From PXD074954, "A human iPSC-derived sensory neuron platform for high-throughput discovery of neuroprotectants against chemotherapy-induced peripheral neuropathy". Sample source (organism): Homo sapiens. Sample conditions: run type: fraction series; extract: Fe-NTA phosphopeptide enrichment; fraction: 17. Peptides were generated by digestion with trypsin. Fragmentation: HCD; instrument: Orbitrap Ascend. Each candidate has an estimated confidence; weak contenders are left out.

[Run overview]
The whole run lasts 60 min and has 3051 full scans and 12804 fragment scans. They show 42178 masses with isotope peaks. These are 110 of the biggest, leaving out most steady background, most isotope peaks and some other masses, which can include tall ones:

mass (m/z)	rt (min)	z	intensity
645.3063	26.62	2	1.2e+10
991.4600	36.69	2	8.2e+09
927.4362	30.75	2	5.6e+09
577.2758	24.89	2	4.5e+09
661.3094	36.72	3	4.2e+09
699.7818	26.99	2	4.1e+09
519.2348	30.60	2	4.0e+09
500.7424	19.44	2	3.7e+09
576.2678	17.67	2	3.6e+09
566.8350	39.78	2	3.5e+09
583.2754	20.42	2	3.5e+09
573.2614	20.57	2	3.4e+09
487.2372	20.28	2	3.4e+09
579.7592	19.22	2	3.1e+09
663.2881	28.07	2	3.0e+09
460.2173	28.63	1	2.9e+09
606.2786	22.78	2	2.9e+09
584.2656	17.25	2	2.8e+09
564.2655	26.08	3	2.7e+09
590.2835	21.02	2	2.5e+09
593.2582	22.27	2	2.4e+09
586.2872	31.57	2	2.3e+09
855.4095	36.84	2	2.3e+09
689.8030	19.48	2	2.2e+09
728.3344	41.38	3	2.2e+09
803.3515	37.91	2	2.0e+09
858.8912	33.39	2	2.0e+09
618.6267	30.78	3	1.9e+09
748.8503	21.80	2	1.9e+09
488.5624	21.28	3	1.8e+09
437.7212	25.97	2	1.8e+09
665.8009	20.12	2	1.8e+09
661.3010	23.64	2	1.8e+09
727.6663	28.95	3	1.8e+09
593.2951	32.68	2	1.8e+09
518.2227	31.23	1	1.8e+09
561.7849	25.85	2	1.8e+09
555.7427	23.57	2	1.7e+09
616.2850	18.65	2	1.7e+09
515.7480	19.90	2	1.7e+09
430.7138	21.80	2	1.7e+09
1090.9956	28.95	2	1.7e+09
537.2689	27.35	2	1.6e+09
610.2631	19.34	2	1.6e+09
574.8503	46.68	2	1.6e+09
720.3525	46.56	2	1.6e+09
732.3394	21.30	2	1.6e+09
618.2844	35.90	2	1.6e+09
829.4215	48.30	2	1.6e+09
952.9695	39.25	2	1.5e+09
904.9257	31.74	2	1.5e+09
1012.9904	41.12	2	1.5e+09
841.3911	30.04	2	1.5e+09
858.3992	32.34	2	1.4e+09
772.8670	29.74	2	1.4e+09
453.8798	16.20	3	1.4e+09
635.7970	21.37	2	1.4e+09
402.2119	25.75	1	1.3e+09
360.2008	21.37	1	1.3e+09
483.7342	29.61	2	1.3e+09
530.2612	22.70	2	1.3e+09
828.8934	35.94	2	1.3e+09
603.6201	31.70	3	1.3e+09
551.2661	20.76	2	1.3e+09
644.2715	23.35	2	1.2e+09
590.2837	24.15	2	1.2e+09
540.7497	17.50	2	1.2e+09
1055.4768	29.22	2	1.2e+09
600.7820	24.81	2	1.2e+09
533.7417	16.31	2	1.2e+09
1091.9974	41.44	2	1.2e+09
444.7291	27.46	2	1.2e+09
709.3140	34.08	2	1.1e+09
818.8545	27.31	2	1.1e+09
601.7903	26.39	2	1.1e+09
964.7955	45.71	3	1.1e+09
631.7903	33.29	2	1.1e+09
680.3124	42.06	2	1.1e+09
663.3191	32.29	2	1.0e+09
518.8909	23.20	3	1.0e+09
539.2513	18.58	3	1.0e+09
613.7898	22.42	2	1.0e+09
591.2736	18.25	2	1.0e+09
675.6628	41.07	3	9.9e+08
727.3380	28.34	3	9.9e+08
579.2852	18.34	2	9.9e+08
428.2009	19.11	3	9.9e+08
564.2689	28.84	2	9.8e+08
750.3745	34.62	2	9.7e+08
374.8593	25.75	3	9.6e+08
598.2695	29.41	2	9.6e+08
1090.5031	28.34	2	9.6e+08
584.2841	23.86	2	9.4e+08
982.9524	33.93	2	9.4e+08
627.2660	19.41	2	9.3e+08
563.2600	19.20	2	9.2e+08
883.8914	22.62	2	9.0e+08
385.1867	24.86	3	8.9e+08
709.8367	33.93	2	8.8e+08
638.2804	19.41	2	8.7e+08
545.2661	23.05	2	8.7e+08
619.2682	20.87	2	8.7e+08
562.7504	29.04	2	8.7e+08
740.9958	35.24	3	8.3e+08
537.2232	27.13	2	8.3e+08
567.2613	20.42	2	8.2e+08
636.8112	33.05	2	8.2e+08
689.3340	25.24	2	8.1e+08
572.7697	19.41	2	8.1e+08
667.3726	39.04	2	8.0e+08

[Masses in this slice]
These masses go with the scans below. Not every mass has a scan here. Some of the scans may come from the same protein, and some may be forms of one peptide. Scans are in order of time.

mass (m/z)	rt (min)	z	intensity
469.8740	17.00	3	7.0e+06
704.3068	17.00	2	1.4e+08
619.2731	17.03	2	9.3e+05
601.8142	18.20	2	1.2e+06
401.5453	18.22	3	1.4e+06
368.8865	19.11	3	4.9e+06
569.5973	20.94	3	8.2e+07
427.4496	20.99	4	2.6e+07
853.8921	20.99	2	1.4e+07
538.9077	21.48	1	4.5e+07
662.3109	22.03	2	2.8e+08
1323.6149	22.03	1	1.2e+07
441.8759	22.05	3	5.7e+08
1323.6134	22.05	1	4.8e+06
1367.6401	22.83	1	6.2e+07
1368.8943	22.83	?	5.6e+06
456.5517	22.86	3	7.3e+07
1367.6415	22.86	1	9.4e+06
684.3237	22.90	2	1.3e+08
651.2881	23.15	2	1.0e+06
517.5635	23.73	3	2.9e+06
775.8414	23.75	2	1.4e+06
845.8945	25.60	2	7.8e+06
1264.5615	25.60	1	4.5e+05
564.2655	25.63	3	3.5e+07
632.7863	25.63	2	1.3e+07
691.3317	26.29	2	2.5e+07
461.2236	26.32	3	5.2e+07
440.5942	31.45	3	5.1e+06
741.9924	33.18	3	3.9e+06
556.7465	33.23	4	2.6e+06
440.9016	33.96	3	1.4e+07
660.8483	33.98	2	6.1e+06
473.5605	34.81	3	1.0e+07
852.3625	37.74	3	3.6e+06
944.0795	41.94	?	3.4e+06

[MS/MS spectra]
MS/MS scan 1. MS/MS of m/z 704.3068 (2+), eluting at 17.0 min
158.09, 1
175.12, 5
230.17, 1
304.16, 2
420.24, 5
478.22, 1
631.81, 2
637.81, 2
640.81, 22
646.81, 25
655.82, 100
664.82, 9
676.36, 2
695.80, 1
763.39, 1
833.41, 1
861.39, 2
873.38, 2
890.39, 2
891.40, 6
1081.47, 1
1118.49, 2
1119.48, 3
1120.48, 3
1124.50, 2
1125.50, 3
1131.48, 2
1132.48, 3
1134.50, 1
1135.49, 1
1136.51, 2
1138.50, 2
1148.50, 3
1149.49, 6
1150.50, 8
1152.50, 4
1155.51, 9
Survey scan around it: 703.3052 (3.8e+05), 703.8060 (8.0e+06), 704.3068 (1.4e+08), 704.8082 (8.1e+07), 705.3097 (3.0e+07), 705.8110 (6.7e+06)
Interpreted peaks:
175.12 → y1
304.16 → y2
478.22 → y4
420.24 → b1
676.36 → b3
763.39 → b4
158.09 → y1-NH3
890.39 → y8-H3PO4
Ranked matches:
1. (+304.21)-DQQSS(+79.97)SSER, probability 0.80
2. anything else, probability 0.20
Protein: Serine/arginine repetitive matrix protein 2 (SRRM2, Q9UQ35), if the peptide is right

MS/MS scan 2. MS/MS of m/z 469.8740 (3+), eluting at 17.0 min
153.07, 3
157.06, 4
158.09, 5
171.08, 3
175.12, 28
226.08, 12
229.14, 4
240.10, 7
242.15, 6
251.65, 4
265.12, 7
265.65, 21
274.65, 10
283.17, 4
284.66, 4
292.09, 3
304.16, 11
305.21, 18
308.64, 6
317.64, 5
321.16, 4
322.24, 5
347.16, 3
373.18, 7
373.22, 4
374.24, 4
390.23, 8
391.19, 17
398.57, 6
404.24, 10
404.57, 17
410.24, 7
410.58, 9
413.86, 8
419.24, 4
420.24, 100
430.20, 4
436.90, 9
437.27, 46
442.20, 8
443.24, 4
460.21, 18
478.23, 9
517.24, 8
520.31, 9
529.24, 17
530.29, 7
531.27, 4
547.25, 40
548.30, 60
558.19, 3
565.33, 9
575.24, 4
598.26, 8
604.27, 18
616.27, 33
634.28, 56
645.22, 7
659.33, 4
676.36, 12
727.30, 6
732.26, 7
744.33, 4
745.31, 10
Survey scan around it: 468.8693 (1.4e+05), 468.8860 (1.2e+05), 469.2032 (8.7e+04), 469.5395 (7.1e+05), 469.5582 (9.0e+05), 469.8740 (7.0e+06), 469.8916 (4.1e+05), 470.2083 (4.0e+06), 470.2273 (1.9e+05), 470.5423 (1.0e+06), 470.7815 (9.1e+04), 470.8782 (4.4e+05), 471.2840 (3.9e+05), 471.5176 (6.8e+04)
Interpreted peaks:
175.12 → y1
304.16 → y2
391.19 → y3
558.19 → y4
645.22 → y5
732.26 → y6
420.24 → b1
548.30 → b2
676.36 → b3
158.09 → y1-NH3
373.18 → y3-H2O
460.21 → y4-H3PO4
547.25 → y5-H3PO4
634.28 → y6-H3PO4
317.64 → y6-H3PO4++
530.29 → b2-H2O
531.27 → b2-NH3
659.33 → b3-NH3
520.31 → a2
305.21 → intact tag
Ranked matches:
1. (+304.21)-DQQSSS(+79.97)SER, probability 0.65
2. (+304.21)-DQQSS(+79.97)SSER, probability 0.30
Protein: Serine/arginine repetitive matrix protein 2 (SRRM2, Q9UQ35)

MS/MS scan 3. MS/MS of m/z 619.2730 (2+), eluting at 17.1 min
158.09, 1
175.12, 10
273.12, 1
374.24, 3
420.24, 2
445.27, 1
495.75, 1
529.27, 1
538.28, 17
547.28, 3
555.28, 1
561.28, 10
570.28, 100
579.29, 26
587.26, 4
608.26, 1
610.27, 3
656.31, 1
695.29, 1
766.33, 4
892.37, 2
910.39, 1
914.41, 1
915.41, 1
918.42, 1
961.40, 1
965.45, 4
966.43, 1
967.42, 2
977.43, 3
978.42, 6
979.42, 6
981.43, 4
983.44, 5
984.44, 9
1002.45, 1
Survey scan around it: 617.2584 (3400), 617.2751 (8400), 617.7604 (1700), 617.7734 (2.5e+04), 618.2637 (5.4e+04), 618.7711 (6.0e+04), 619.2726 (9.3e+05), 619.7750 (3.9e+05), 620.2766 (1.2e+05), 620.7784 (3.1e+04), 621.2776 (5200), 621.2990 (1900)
Interpreted peaks:
175.12 → y1
608.26 → y6
695.29 → y7
766.33 → y8
158.09 → y1-NH3
273.12 → y2-NH3
445.27 → b2-H3PO4
965.45 → b8-H3PO4
570.28 → prec-H3PO4++
610.27 → prec-H2O++
Ranked matches:
1. (+304.21)-S(+79.97)ASGSSSDR, probability 0.99
Protein: Serine/arginine repetitive matrix protein 2 (SRRM2, Q9UQ35)

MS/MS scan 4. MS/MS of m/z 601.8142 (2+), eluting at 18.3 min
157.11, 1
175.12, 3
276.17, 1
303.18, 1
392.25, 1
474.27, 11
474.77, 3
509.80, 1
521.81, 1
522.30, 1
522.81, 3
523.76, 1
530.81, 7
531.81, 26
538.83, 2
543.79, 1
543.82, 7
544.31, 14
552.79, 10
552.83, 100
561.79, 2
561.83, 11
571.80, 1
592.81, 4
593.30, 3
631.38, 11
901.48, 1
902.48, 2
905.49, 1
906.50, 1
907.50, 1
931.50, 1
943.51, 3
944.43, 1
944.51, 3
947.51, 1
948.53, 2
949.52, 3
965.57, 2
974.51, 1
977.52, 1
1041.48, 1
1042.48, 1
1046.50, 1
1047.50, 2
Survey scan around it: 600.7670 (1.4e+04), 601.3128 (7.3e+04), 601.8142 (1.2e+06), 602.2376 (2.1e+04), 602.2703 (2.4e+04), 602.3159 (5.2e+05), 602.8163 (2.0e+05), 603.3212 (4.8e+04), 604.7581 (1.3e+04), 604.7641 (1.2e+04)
Interpreted peaks:
175.12 → y1
276.17 → y2
474.27 → y4
392.25 → b1
157.11 → y1-H2O
631.38 → b3-H3PO4
552.83 → prec-H3PO4++
592.81 → prec-H2O++
593.30 → prec-NH3++
Ranked matches:
1. (+304.21)-SRT(+79.97)PTTR, probability 0.90
Protein: Serine/arginine repetitive matrix protein 2 (SRRM2, Q9UQ35)

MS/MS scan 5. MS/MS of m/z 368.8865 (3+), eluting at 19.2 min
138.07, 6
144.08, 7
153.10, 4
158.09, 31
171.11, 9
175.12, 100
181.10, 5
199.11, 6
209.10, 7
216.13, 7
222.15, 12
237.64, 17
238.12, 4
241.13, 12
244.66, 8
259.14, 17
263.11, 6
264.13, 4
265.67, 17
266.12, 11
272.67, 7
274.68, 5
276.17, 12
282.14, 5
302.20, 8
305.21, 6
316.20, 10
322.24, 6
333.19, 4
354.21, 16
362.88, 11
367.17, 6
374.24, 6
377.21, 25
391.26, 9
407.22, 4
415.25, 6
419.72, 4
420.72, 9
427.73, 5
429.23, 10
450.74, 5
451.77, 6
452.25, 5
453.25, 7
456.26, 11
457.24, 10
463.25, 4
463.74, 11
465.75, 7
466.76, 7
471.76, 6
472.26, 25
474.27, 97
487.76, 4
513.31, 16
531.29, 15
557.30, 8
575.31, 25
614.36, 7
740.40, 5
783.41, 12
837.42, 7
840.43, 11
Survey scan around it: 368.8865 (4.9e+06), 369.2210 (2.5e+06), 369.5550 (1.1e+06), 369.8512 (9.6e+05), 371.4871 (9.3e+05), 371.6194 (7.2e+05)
Against scan 4, the neutral mass is about 97.98 Da lighter. Recurring here: scan 4's y1, y2 and y4.
Interpreted peaks:
175.12 → y1
276.17 → y2
377.21 → y3
474.27 → y4
237.64 → y4++
575.31 → y5
374.24 → b1
265.67 → b2++
316.20 → b3++
415.25 → b5++
158.09 → y1-NH3
259.14 → y2-NH3
456.26 → y4-H2O
457.24 → y4-NH3
557.30 → y5-H2O
513.31 → b2-NH3
614.36 → b3-NH3
362.88 → prec-H2O+++
171.11 → int TP-CO
181.10 → int TP-H2O
199.11 → int TP
305.21 → intact tag
Ranked matches:
1. (+304.21)-S(-18.01)RTPTTR, probability 0.90
Protein: Serine/arginine repetitive matrix protein 2 (SRRM2, Q9UQ35)

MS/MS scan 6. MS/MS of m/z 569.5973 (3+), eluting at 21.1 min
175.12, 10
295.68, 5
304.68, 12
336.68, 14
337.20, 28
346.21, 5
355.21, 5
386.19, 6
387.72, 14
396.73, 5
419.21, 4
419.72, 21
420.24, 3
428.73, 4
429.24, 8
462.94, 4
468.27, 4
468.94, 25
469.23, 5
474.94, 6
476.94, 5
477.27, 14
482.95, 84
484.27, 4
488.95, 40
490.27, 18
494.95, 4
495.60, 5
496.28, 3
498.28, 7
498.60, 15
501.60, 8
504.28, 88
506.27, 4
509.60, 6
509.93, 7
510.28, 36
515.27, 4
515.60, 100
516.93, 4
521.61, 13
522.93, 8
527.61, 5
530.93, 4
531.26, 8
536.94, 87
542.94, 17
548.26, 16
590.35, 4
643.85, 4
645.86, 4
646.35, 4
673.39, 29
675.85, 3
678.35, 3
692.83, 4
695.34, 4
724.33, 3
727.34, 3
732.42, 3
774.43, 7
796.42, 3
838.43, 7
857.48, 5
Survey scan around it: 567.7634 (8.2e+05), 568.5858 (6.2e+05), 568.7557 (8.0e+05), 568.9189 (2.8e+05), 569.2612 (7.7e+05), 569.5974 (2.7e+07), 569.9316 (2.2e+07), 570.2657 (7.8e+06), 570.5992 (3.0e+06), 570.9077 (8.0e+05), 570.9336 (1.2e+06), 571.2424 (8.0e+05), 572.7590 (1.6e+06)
Interpreted peaks:
175.12 → y1
419.21 → y3
336.68 → y5++
590.35 → b2
295.68 → b2++
386.19 → b3++
355.21 → y3-CH4SO
304.68 → y5-CH4SO++
838.43 → y7-H3PO4
419.72 → y7-H3PO4++
673.39 → b3-H3PO4
337.20 → b3-H3PO4++
469.23 → b5-H3PO4++
536.94 → prec-H3PO4+++
548.26 → prec-CH4SO+++
Ranked matches:
1. (+304.21)-RET(+79.97)PS(+79.97)PRPM(+15.99)R, probability 0.95
Protein: Serine/arginine repetitive matrix protein 2 (SRRM2, Q9UQ35)

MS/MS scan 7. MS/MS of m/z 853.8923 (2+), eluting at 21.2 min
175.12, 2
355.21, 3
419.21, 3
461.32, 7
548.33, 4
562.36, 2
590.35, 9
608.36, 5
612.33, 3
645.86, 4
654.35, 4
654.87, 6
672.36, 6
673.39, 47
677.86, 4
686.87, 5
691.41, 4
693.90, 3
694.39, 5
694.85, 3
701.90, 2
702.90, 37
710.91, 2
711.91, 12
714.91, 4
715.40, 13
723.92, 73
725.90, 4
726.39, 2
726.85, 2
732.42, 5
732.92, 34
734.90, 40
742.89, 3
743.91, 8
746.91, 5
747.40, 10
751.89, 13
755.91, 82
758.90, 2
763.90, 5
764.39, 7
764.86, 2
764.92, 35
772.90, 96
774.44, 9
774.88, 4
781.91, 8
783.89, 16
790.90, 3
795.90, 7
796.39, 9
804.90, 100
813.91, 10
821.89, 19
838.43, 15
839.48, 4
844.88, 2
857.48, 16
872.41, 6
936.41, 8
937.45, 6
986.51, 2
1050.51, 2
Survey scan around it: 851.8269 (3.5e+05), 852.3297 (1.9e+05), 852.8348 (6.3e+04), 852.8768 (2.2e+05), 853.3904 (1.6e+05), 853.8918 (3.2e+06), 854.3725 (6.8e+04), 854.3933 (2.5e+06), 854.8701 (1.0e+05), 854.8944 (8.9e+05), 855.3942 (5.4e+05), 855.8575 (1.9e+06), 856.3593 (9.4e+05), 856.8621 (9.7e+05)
Same neutral mass as scan 6, in a different charge state and at about the same time. Shared peaks include that scan's b2, y1 and y3.
Interpreted peaks:
175.12 → y1
419.21 → y3
672.36 → y5
936.41 → y7
461.32 → b1
590.35 → b2
355.21 → y3-CH4SO
608.36 → y5-CH4SO
838.43 → y7-H3PO4
872.41 → y7-CH4SO
673.39 → b3-H3PO4
937.45 → b5-H3PO4
562.36 → a2
804.90 → prec-H3PO4++
821.89 → prec-CH4SO++
844.88 → prec-H2O++
Ranked matches:
1. (+304.21)-RET(+79.97)PS(+79.97)PRPM(+15.99)R, probability 0.99
Protein: Serine/arginine repetitive matrix protein 2 (SRRM2, Q9UQ35)

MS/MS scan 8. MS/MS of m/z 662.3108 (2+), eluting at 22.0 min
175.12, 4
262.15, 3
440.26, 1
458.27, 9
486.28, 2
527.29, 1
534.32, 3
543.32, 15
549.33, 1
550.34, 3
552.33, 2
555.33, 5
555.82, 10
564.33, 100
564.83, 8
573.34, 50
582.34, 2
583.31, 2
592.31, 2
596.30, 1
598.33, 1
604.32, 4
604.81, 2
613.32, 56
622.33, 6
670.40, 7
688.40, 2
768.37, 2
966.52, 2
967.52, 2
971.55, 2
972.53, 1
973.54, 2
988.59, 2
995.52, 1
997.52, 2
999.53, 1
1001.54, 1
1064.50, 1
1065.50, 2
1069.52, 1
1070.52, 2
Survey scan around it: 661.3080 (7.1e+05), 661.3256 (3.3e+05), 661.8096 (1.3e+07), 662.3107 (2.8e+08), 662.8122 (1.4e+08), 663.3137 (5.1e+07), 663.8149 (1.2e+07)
Interpreted peaks:
175.12 → y1
262.15 → y2
458.27 → y4
440.26 → y4-H2O
527.29 → y5-H3PO4
598.33 → y6-H3PO4
768.37 → b4-H3PO4
613.32 → prec-H3PO4++
Ranked matches:
1. (+304.21)-S(+79.97)RAS(+79.97)PVSR, probability 0.98
Protein: Serine/arginine repetitive matrix protein 2 (SRRM2, Q9UQ35)

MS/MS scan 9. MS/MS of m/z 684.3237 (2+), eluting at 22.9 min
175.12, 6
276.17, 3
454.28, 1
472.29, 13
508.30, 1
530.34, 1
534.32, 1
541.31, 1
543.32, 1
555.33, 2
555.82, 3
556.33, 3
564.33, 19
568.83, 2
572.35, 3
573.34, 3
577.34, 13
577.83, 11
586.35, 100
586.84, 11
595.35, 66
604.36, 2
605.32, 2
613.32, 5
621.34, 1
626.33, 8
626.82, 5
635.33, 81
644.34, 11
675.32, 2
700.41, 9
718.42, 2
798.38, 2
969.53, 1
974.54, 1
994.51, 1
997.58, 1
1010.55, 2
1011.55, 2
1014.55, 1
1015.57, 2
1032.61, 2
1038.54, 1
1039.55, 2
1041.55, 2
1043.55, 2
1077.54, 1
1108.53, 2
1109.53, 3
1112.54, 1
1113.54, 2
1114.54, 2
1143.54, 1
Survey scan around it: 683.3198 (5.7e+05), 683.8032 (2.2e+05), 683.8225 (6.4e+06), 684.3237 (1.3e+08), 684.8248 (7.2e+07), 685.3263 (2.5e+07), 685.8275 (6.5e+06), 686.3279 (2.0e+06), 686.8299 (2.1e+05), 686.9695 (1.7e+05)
Interpreted peaks:
175.12 → y1
276.17 → y2
472.29 → y4
454.28 → y4-H2O
541.31 → y5-H3PO4
530.34 → b2-H3PO4
798.38 → b4-H3PO4
994.51 → b6-H3PO4
635.33 → prec-H3PO4++
675.32 → prec-H2O++
Ranked matches:
1. (+304.21)-S(+79.97)RTS(+79.97)PVTR, probability 0.90
2. (+304.21)-SRT(+79.97)S(+79.97)PVTR, probability 0.05
Protein: Serine/arginine repetitive matrix protein 2 (SRRM2, Q9UQ35)

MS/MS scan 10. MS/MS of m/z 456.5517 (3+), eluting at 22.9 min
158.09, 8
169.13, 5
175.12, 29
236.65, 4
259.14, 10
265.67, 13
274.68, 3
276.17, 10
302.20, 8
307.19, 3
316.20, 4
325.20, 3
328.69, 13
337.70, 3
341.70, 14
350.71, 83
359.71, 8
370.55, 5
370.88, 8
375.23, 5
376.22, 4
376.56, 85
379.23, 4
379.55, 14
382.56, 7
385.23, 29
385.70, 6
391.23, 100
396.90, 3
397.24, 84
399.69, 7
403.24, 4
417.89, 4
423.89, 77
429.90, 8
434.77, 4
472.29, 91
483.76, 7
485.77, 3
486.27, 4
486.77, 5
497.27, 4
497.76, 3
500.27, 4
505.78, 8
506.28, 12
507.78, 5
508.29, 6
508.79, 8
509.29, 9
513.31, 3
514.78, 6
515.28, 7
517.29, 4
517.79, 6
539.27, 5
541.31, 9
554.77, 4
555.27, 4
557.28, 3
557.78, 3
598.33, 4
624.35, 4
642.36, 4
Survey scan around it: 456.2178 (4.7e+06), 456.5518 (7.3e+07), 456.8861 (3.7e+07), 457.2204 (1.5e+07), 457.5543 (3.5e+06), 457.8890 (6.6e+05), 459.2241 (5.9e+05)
Same neutral mass as scan 9, in a different charge state and at about the same time. The peaks in common include scan 9's y1, y2 and y4.
Interpreted peaks:
175.12 → y1
276.17 → y2
375.23 → y3
472.29 → y4
236.65 → y4++
158.09 → y1-NH3
259.14 → y2-NH3
541.31 → y5-H3PO4
642.36 → y6-H3PO4
265.67 → b2-H3PO4++
316.20 → b3-H3PO4++
399.69 → b4-H3PO4++
423.89 → prec-H3PO4+++
Ranked matches:
1. (+304.21)-S(+79.97)RTS(+79.97)PVTR, probability 0.95
Protein: Serine/arginine repetitive matrix protein 2 (SRRM2, Q9UQ35)

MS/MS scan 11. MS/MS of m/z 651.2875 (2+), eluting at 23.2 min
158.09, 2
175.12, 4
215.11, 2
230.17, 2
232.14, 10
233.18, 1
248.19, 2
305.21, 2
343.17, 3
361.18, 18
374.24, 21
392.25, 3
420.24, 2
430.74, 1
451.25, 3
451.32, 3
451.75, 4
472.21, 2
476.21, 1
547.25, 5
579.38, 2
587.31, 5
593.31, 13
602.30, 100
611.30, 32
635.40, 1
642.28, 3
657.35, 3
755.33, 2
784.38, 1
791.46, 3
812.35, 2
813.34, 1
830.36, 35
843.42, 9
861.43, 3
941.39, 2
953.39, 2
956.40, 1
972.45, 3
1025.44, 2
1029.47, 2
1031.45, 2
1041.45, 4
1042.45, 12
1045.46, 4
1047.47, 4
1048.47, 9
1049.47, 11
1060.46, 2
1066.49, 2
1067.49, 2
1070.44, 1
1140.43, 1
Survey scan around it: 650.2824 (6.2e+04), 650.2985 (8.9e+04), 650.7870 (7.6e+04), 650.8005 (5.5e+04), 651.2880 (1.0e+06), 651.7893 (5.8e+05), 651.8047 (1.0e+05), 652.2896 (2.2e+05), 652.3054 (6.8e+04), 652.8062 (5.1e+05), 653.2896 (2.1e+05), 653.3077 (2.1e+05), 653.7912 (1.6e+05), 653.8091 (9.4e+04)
Interpreted peaks:
175.12 → y1
232.14 → y2
361.18 → y3
476.21 → y4
547.25 → y5
830.36 → y8
472.21 → b1
755.33 → b4
941.39 → b6
1070.44 → b7
158.09 → y1-NH3
215.11 → y2-NH3
343.17 → y3-H2O
812.35 → y8-H2O
813.34 → y8-NH3
657.35 → b4-H3PO4
843.42 → b6-H3PO4
972.45 → b7-H3PO4
1029.47 → b8-H3PO4
602.30 → prec-H3PO4++
642.28 → prec-H2O++
305.21 → intact tag
Ranked matches:
1. (+304.21)-S(+79.97)PGEADEGR, probability 0.99
Protein: Signal-induced proliferation-associated 1-like protein 3 (SIPA1L3, O60292)

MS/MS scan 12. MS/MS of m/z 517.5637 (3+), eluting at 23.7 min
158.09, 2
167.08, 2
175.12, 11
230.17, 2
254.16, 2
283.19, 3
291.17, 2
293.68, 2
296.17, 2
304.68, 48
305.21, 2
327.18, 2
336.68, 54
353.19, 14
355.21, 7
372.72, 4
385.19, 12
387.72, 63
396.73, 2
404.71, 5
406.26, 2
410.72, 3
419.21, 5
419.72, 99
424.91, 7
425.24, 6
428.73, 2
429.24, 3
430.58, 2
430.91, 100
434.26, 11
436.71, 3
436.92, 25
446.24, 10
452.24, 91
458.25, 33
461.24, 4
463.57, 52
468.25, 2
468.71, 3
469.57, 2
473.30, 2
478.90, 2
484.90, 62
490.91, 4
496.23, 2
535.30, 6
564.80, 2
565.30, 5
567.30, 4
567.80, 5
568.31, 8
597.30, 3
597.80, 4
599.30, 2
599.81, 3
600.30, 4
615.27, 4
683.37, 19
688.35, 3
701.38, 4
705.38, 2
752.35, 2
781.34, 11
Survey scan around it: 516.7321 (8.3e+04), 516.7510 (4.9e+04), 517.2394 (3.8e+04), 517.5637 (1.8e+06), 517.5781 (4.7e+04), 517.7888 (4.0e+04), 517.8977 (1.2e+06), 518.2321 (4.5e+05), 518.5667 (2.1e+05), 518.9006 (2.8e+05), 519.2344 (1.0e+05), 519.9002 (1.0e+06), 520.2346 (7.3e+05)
Relative to scan 7, the neutral mass is about 156.10 Da lighter. Shared peaks include that scan's y1 and y3. Moved by the same mass: scan 7's b2 to 434.26 (b1 here).
Interpreted peaks:
175.12 → y1
419.21 → y3
336.68 → y5++
468.71 → y7++
434.26 → b1
615.27 → b2
158.09 → y1-NH3
355.21 → y3-CH4SO
304.68 → y5-CH4SO++
419.72 → y7-H3PO4++
436.71 → y7-CH4SO++
781.34 → b4-H3PO4
406.26 → a1
484.90 → prec-H3PO4+++
496.23 → prec-CH4SO+++
305.21 → intact tag
Ranked matches:
1. (+304.21)-ET(+79.97)PS(+79.97)PRPM(+15.99)R, probability 0.98
Protein: Serine/arginine repetitive matrix protein 2 (SRRM2, Q9UQ35)

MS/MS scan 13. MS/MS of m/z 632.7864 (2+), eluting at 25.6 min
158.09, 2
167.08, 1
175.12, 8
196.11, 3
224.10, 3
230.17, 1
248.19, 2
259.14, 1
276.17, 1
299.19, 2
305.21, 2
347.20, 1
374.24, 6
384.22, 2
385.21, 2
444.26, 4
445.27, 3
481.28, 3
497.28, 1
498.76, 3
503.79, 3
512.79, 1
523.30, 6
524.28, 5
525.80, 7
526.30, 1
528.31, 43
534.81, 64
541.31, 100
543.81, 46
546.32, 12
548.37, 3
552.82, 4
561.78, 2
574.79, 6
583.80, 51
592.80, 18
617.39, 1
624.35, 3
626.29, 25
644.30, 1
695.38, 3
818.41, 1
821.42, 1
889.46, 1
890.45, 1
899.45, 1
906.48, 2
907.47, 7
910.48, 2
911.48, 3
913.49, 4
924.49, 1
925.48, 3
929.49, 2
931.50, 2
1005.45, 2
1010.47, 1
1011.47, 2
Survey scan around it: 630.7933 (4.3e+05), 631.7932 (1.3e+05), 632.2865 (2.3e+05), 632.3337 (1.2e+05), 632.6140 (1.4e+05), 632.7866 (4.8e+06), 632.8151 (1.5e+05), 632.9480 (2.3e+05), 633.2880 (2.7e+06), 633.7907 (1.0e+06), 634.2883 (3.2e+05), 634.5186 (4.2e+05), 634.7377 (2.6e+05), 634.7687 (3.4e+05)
Interpreted peaks:
175.12 → y1
276.17 → y2
347.20 → y3
444.26 → y4
541.31 → y5
158.09 → y1-NH3
259.14 → y2-NH3
523.30 → y5-H2O
524.28 → y5-NH3
624.35 → y6-H3PO4
695.38 → y7-H3PO4
445.27 → b2-H3PO4
626.29 → b3-H3PO4
583.80 → prec-H3PO4++
305.21 → intact tag
Ranked matches:
1. (+304.21)-S(+79.97)AT(+79.97)PPATR, probability 0.99
Protein: Serine/arginine repetitive matrix protein 2 (SRRM2, Q9UQ35)

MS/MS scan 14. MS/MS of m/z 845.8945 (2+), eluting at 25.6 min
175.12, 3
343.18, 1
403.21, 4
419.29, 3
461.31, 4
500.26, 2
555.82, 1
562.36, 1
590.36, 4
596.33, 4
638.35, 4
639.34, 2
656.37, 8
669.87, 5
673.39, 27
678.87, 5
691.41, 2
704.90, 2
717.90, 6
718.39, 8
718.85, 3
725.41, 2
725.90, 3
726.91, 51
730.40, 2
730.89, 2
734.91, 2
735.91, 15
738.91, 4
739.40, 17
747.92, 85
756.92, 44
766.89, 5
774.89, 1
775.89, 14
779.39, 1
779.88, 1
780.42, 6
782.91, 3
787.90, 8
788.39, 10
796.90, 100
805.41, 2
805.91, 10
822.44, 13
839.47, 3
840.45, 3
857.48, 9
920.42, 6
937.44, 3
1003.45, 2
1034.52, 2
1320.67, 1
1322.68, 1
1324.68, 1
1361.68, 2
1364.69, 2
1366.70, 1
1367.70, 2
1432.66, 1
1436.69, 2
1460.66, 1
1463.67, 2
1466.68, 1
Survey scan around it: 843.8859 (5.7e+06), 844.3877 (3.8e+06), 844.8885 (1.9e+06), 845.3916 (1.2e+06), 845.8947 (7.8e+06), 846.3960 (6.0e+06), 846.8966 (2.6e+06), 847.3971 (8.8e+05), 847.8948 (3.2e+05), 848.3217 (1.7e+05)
Against scan 7, the neutral mass is about 16.00 Da lighter. Shared peaks include that scan's b1, b2 and y1. Moved by the same mass: scan 7's y3 to 403.21, y5 to 656.37, y7 to 920.42.
Interpreted peaks:
175.12 → y1
403.21 → y3
656.37 → y5
920.42 → y7
461.31 → b1
590.36 → b2
639.34 → y5-NH3
822.44 → y7-H3PO4
1003.45 → y8-H3PO4
673.39 → b3-H3PO4
937.44 → b5-H3PO4
562.36 → a2
796.90 → prec-H3PO4++
Ranked matches:
1. (+304.21)-RET(+79.97)PS(+79.97)PRPMR, probability 0.99
Protein: Serine/arginine repetitive matrix protein 2 (SRRM2, Q9UQ35)

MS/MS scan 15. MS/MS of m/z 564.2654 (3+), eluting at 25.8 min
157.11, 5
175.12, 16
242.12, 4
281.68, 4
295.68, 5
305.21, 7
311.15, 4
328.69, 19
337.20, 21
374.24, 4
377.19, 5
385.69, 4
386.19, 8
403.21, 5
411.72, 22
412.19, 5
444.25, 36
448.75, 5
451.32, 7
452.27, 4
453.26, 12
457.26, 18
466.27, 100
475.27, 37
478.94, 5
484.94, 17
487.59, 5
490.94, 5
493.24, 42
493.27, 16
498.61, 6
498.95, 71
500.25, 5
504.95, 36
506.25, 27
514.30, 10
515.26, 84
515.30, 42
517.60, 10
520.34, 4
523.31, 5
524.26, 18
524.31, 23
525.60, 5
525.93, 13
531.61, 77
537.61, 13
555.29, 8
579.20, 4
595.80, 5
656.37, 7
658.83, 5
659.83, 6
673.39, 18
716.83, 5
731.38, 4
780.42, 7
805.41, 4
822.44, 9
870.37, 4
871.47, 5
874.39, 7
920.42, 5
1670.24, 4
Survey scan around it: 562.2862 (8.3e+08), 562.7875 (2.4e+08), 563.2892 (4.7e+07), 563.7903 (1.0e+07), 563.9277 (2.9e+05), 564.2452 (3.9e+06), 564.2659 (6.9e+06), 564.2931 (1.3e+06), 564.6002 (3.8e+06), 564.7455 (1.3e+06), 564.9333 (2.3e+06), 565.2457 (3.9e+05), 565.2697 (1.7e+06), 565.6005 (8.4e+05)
Same neutral mass as scan 14, in a different charge state and at about the same time. The peaks in common include that scan's y1, y3, y5 and y7.
Interpreted peaks:
175.12 → y1
403.21 → y3
656.37 → y5
328.69 → y5++
412.19 → y6++
920.42 → y7
295.68 → b2++
386.19 → b3++
157.11 → y1-H2O
822.44 → y7-H3PO4
411.72 → y7-H3PO4++
673.39 → b3-H3PO4
337.20 → b3-H3PO4++
595.80 → b7-H3PO4++
531.61 → prec-H3PO4+++
305.21 → intact tag
Ranked matches:
1. (+304.21)-RET(+79.97)PS(+79.97)PRPMR, probability 0.99
Protein: Serine/arginine repetitive matrix protein 2 (SRRM2, Q9UQ35)

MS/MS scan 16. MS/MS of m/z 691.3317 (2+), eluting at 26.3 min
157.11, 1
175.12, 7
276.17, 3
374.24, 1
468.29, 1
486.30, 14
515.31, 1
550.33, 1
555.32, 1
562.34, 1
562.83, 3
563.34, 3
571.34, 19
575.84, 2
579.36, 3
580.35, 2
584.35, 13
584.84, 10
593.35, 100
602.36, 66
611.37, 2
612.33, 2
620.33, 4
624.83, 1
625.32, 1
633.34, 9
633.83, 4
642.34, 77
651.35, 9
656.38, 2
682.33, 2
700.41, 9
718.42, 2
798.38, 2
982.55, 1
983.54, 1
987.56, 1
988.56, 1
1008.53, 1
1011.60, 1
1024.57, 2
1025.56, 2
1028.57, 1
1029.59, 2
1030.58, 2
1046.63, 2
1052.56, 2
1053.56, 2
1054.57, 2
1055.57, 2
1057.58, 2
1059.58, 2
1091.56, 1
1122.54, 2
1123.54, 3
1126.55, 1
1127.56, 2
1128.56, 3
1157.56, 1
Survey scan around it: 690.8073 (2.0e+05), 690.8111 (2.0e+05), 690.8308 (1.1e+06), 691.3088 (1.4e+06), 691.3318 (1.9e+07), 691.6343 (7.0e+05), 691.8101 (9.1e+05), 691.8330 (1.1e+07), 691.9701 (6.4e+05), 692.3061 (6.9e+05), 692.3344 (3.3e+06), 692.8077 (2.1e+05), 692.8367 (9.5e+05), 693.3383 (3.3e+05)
Interpreted peaks:
175.12 → y1
276.17 → y2
486.30 → y4
157.11 → y1-H2O
468.29 → y4-H2O
555.32 → y5-H3PO4
656.38 → y6-H3PO4
798.38 → b4-H3PO4
1008.53 → b6-H3PO4
642.34 → prec-H3PO4++
682.33 → prec-H2O++
Ranked matches:
1. (+304.21)-S(+79.97)RTS(+79.97)PITR, probability 0.98
Protein: Serine/arginine repetitive matrix protein 2 (SRRM2, Q9UQ35)

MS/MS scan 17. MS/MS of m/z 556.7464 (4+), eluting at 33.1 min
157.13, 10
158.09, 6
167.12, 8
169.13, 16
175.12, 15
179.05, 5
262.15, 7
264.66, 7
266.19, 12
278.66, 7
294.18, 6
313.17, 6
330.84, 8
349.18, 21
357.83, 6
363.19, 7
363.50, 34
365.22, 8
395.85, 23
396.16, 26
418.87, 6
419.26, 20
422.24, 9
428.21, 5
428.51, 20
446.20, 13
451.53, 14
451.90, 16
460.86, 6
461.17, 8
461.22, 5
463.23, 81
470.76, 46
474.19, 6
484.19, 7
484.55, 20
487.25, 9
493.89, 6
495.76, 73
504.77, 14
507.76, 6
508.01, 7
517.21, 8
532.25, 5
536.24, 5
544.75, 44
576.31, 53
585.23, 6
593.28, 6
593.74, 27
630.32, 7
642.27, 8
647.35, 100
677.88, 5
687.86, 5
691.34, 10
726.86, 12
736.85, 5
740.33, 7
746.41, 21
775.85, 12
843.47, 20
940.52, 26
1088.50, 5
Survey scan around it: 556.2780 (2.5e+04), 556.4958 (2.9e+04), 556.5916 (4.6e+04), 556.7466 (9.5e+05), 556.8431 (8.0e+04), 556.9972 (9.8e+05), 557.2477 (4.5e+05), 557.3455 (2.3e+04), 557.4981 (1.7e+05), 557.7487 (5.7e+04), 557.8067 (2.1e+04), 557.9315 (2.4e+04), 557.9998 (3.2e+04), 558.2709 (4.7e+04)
Interpreted peaks:
175.12 → y1
262.15 → y2
349.18 → y3
463.23 → y4
576.31 → y5
647.35 → y6
746.41 → y7
843.47 → y8
422.24 → y8++
940.52 → y9
470.76 → y9++
419.26 → b1
278.66 → b2++
461.17 → b8+++
158.09 → y1-NH3
446.20 → y4-NH3
630.32 → y6-NH3
313.17 → b3-H3PO4++
593.74 → b7-H3PO4++
642.27 → b8-H3PO4++
740.33 → b10-H3PO4++
775.85 → b11-H3PO4++
532.25 → prec-H3PO4++++
294.18 → int PPV
365.22 → int PPVA
Ranked matches:
1. (+304.21)-NHS(+79.97)GS(+79.97)RT(+79.97)PPVALNSSR, probability 0.98
Protein: Serine/arginine repetitive matrix protein 2 (SRRM2, Q9UQ35)

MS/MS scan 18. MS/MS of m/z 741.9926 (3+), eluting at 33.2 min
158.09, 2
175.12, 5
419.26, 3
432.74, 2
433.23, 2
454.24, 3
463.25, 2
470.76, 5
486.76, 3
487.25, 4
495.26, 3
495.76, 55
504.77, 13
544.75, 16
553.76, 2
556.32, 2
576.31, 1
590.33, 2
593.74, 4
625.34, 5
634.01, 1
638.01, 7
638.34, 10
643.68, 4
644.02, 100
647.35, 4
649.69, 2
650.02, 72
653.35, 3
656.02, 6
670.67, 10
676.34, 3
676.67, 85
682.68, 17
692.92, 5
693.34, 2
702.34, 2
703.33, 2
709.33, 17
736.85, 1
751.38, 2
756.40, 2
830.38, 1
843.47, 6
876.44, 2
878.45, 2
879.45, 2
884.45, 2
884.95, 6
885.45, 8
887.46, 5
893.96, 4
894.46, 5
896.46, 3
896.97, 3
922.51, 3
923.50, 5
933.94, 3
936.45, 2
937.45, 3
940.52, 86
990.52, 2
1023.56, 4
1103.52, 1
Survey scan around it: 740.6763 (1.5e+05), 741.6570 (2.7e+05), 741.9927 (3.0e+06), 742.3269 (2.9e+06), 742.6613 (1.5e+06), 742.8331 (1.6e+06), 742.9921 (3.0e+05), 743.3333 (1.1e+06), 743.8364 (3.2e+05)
Same neutral mass as scan 17, at another charge and at about the same time. The peaks in common include scan 17's b1, y1, y5, y6, y8, y9 and y9++.
Interpreted peaks:
175.12 → y1
576.31 → y5
647.35 → y6
843.47 → y8
940.52 → y9
470.76 → y9++
419.26 → b1
556.32 → b2
158.09 → y1-NH3
922.51 → y9-H2O
923.50 → y9-NH3
1023.56 → y10-H3PO4
1103.52 → y10-H2O
590.33 → y11-H3PO4++
702.34 → y13-H3PO4++
625.34 → b3-H3PO4
593.74 → b7-H3PO4++
709.33 → prec-H3PO4+++
Ranked matches:
1. (+304.21)-NHS(+79.97)GS(+79.97)RT(+79.97)PPVALNSSR, probability 0.99
Protein: Serine/arginine repetitive matrix protein 2 (SRRM2, Q9UQ35)

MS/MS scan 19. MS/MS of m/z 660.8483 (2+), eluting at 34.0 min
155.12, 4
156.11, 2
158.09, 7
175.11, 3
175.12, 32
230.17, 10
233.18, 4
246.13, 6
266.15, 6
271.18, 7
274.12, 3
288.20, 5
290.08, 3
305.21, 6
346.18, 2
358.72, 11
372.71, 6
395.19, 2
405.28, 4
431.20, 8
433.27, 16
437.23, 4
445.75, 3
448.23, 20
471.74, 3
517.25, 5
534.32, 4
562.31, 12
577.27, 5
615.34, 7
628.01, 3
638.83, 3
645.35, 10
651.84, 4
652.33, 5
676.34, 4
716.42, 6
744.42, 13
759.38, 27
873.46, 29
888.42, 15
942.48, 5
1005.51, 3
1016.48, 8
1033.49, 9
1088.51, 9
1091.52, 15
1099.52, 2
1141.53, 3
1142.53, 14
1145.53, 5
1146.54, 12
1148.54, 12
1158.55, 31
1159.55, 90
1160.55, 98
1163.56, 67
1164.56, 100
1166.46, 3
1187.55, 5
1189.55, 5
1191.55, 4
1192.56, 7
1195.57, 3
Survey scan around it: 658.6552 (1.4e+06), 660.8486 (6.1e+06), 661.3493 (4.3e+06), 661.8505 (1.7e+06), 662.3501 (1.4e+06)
Interpreted peaks:
175.12 → y1
288.20 → y2
448.23 → y3
577.27 → y4
676.34 → y5
759.38 → y6
888.42 → y7
433.27 → b1
562.31 → b2
645.35 → b3
744.42 → b4
873.46 → b5
1033.49 → b6
158.09 → y1-NH3
271.18 → y2-NH3
431.20 → y3-NH3
405.28 → a1
534.32 → a2
716.42 → a4
651.84 → prec-H2O++
652.33 → prec-NH3++
305.21 → intact tag
Ranked matches:
1. (+304.21)-QET(-18.01)VEC(+57.02)LR, probability 0.90
Protein: Calcium/calmodulin-dependent protein kinase type II subunit gamma (CAMK2G, Q13555)

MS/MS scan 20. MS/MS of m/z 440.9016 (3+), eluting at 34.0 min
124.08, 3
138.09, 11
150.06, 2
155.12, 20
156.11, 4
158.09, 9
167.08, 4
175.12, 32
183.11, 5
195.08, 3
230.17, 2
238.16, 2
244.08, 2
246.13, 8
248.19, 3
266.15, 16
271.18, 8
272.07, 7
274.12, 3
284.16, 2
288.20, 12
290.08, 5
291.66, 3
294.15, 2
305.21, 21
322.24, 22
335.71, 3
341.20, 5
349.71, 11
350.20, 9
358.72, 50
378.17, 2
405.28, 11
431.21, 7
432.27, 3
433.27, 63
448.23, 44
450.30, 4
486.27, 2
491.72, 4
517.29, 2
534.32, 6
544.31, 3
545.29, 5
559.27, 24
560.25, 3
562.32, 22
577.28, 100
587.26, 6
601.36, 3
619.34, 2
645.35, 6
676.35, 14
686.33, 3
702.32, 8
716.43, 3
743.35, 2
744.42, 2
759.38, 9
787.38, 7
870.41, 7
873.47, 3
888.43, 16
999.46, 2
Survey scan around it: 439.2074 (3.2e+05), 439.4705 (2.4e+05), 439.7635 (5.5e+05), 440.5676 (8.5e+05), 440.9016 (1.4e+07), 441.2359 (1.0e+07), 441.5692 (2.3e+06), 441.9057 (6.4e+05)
The same neutral mass as scan 19, in a different charge state and at about the same time. Recurring here: scan 19's b5, y1, y2, y3, y4, y5, y6 and y7.
Interpreted peaks:
175.12 → y1
288.20 → y2
448.23 → y3
577.28 → y4
676.35 → y5
759.38 → y6
888.43 → y7
433.27 → b1
562.32 → b2
645.35 → b3
744.42 → b4
873.47 → b5
158.09 → y1-NH3
271.18 → y2-NH3
431.21 → y3-NH3
559.27 → y4-H2O
560.25 → y4-NH3
870.41 → y7-H2O
544.31 → b2-H2O
545.29 → b2-NH3
405.28 → a1
534.32 → a2
716.43 → a4
155.12 → int T(-18.01)V-CO
183.11 → int T(-18.01)V
246.13 → int C(+57.02)L-CO
272.07 → int EC(+57.02)-H2O
274.12 → int C(+57.02)L
290.08 → int EC(+57.02)
305.21 → intact tag
Ranked matches:
1. (+304.21)-QET(-18.01)VEC(+57.02)LR, probability 0.90
Protein: Calcium/calmodulin-dependent protein kinase type II subunit gamma (CAMK2G, Q13555)

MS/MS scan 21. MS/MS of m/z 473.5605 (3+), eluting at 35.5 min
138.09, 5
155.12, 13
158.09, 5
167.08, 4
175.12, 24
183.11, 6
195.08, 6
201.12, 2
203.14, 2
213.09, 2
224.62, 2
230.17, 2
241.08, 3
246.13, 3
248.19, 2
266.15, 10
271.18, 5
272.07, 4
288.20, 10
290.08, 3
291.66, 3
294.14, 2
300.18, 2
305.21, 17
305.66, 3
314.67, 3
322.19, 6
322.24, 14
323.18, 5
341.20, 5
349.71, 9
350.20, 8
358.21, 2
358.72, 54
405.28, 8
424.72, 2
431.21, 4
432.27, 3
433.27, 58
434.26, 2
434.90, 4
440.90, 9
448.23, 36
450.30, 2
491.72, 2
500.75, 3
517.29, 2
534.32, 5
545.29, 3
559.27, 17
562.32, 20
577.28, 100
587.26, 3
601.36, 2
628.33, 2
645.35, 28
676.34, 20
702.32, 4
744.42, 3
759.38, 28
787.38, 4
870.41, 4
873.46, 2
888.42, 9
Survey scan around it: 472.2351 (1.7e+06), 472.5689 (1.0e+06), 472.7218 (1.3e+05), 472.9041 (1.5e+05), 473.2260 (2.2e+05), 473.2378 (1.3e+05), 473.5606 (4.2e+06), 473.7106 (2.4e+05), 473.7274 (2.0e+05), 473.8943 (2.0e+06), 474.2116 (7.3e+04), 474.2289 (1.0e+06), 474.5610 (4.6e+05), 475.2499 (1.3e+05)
Compared with scan 20, this peptide measures about 97.98 Da heavier. Shared peaks include scan 20's b1, b2, y1, y2, y3, y4 and y5.
Interpreted peaks:
175.12 → y1
288.20 → y2
448.23 → y3
224.62 → y3++
577.28 → y4
676.34 → y5
433.27 → b1
562.32 → b2
158.09 → y1-NH3
271.18 → y2-NH3
431.21 → y3-NH3
559.27 → y4-H2O
759.38 → y6-H3PO4
888.42 → y7-H3PO4
545.29 → b2-NH3
645.35 → b3-H3PO4
744.42 → b4-H3PO4
873.46 → b5-H3PO4
405.28 → a1
534.32 → a2
440.90 → prec-H3PO4+++
272.07 → int EC(+57.02)-H2O
290.08 → int EC(+57.02)
305.21 → intact tag
Ranked matches:
1. (+304.21)-QET(+79.97)VEC(+57.02)LR, probability 0.99
Protein: Calcium/calmodulin-dependent protein kinase type II subunit gamma (CAMK2G, Q13555)

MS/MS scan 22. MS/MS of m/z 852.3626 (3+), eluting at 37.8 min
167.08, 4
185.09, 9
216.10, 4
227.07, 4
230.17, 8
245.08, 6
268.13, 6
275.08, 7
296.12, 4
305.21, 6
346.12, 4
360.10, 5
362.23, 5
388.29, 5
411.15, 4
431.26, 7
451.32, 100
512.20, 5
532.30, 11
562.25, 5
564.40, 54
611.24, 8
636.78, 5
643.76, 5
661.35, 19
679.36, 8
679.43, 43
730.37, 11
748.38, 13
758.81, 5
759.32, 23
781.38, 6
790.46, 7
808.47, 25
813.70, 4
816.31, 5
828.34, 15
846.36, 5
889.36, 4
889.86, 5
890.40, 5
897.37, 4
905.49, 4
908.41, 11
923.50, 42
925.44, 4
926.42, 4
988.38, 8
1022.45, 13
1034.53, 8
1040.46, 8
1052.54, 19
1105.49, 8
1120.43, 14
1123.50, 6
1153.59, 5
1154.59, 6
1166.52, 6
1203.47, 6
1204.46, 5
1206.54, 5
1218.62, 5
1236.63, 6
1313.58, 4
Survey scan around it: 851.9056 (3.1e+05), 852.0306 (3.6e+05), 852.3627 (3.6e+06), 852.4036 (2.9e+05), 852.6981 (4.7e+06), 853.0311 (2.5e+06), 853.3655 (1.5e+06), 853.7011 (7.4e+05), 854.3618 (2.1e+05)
Interpreted peaks:
451.32 → y1
564.40 → y2
679.43 → y3
808.47 → y4
923.50 → y5
1052.54 → y6
1153.59 → y7
362.23 → b1
759.32 → b4
846.36 → b5
1120.43 → b7
790.46 → y4-H2O
905.49 → y5-H2O
1034.53 → y6-H2O
1236.63 → y8-H3PO4
431.26 → b2-H3PO4
532.30 → b3-H3PO4
661.35 → b4-H3PO4
748.38 → b5-H3PO4
828.34 → b5-H2O
908.41 → b6-H3PO4
988.38 → b6-H2O
1022.45 → b7-H3PO4
1123.50 → b8-H3PO4
1203.47 → b8-H2O
216.10 → int NT
227.07 → int ED-H2O
245.08 → int ED
275.08 → int C(+57.02)N
346.12 → int TED
360.10 → int DED
305.21 → intact tag
1154.59 → y7 iso1
Ranked matches:
1. (+304.21)-GS(+79.97)TESC(+57.02)NTT(+79.97)TEDEDLK(+304.21), probability 0.70
2. (+304.21)-GS(+79.97)TESC(+57.02)NTTT(+79.97)EDEDLK(+304.21), probability 0.15
3. (+304.21)-GST(+79.97)ESC(+57.02)NTT(+79.97)TEDEDLK(+304.21), probability 0.10
Protein: Calcium/calmodulin-dependent protein kinase type II subunit gamma (CAMK2G, Q13555)

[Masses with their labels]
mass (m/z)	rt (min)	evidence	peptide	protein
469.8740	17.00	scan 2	(+304.21)-DQQSSS(+79.97)SER (site uncertain)	SRRM2
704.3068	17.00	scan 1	(+304.21)-DQQSS(+79.97)SSER (uncertain)	SRRM2, if the peptide is right
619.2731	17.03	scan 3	(+304.21)-S(+79.97)ASGSSSDR	SRRM2
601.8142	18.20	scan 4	(+304.21)-SRT(+79.97)PTTR	SRRM2
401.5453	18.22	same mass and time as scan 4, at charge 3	(+304.21)-SRT(+79.97)PTTR	SRRM2
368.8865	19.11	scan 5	(+304.21)-S(-18.01)RTPTTR	SRRM2
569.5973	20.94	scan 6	(+304.21)-RET(+79.97)PS(+79.97)PRPM(+15.99)R	SRRM2
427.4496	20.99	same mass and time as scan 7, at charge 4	(+304.21)-RET(+79.97)PS(+79.97)PRPM(+15.99)R	SRRM2
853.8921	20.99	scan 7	(+304.21)-RET(+79.97)PS(+79.97)PRPM(+15.99)R	SRRM2
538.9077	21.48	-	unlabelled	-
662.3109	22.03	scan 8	(+304.21)-S(+79.97)RAS(+79.97)PVSR	SRRM2
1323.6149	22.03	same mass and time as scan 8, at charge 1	(+304.21)-S(+79.97)RAS(+79.97)PVSR	SRRM2
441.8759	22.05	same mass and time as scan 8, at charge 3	(+304.21)-S(+79.97)RAS(+79.97)PVSR	SRRM2
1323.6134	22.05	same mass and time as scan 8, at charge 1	(+304.21)-S(+79.97)RAS(+79.97)PVSR	SRRM2
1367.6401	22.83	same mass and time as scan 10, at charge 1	(+304.21)-S(+79.97)RTS(+79.97)PVTR	SRRM2
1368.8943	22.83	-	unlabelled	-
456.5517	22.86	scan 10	(+304.21)-S(+79.97)RTS(+79.97)PVTR	SRRM2
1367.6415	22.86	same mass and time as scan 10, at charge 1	(+304.21)-S(+79.97)RTS(+79.97)PVTR	SRRM2
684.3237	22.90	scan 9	(+304.21)-S(+79.97)RTS(+79.97)PVTR (site uncertain)	SRRM2
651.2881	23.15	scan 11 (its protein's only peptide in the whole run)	(+304.21)-S(+79.97)PGEADEGR	SIPA1L3 (rests on one peptide)
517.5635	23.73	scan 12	(+304.21)-ET(+79.97)PS(+79.97)PRPM(+15.99)R	SRRM2
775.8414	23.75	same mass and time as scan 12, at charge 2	(+304.21)-ET(+79.97)PS(+79.97)PRPM(+15.99)R	SRRM2
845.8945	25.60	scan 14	(+304.21)-RET(+79.97)PS(+79.97)PRPMR	SRRM2
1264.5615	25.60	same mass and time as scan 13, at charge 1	(+304.21)-S(+79.97)AT(+79.97)PPATR	SRRM2
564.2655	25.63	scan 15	(+304.21)-RET(+79.97)PS(+79.97)PRPMR	SRRM2
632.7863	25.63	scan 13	(+304.21)-S(+79.97)AT(+79.97)PPATR	SRRM2
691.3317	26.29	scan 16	(+304.21)-S(+79.97)RTS(+79.97)PITR	SRRM2
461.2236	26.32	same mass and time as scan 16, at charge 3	(+304.21)-S(+79.97)RTS(+79.97)PITR	SRRM2
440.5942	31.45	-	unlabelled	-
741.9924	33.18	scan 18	(+304.21)-NHS(+79.97)GS(+79.97)RT(+79.97)PPVALNSSR	SRRM2
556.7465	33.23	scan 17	(+304.21)-NHS(+79.97)GS(+79.97)RT(+79.97)PPVALNSSR	SRRM2
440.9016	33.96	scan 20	(+304.21)-QET(-18.01)VEC(+57.02)LR	CAMK2G
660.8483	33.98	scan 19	(+304.21)-QET(-18.01)VEC(+57.02)LR	CAMK2G
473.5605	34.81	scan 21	(+304.21)-QET(+79.97)VEC(+57.02)LR	CAMK2G
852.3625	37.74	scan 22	(+304.21)-GS(+79.97)TESC(+57.02)NTT(+79.97)TEDEDLK(+304.21) (site uncertain)	CAMK2G
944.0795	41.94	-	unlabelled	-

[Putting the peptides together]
- Scans 2, 3, 4, 5, 6, 7, 8, 9, 10, 12, 13, 14, 15, 16, 17 and 18: 10 peptides of Serine/arginine repetitive matrix protein 2 (SRRM2, Q9UQ35). These scans cover residues 1913-1920, 1937-1943, 1972-1979, 1984-1991, 2079-2087, 2090-2113, 2709-2717 and 2736-2745 of its 2752 residues. Scan 1 may belong here too.
- Scans 19, 20, 21 and 22: 2 peptides of Calcium/calmodulin-dependent protein kinase type II subunit gamma (CAMK2G, Q13555). These scans cover residues 285-292 and 380-395 of its 558 residues.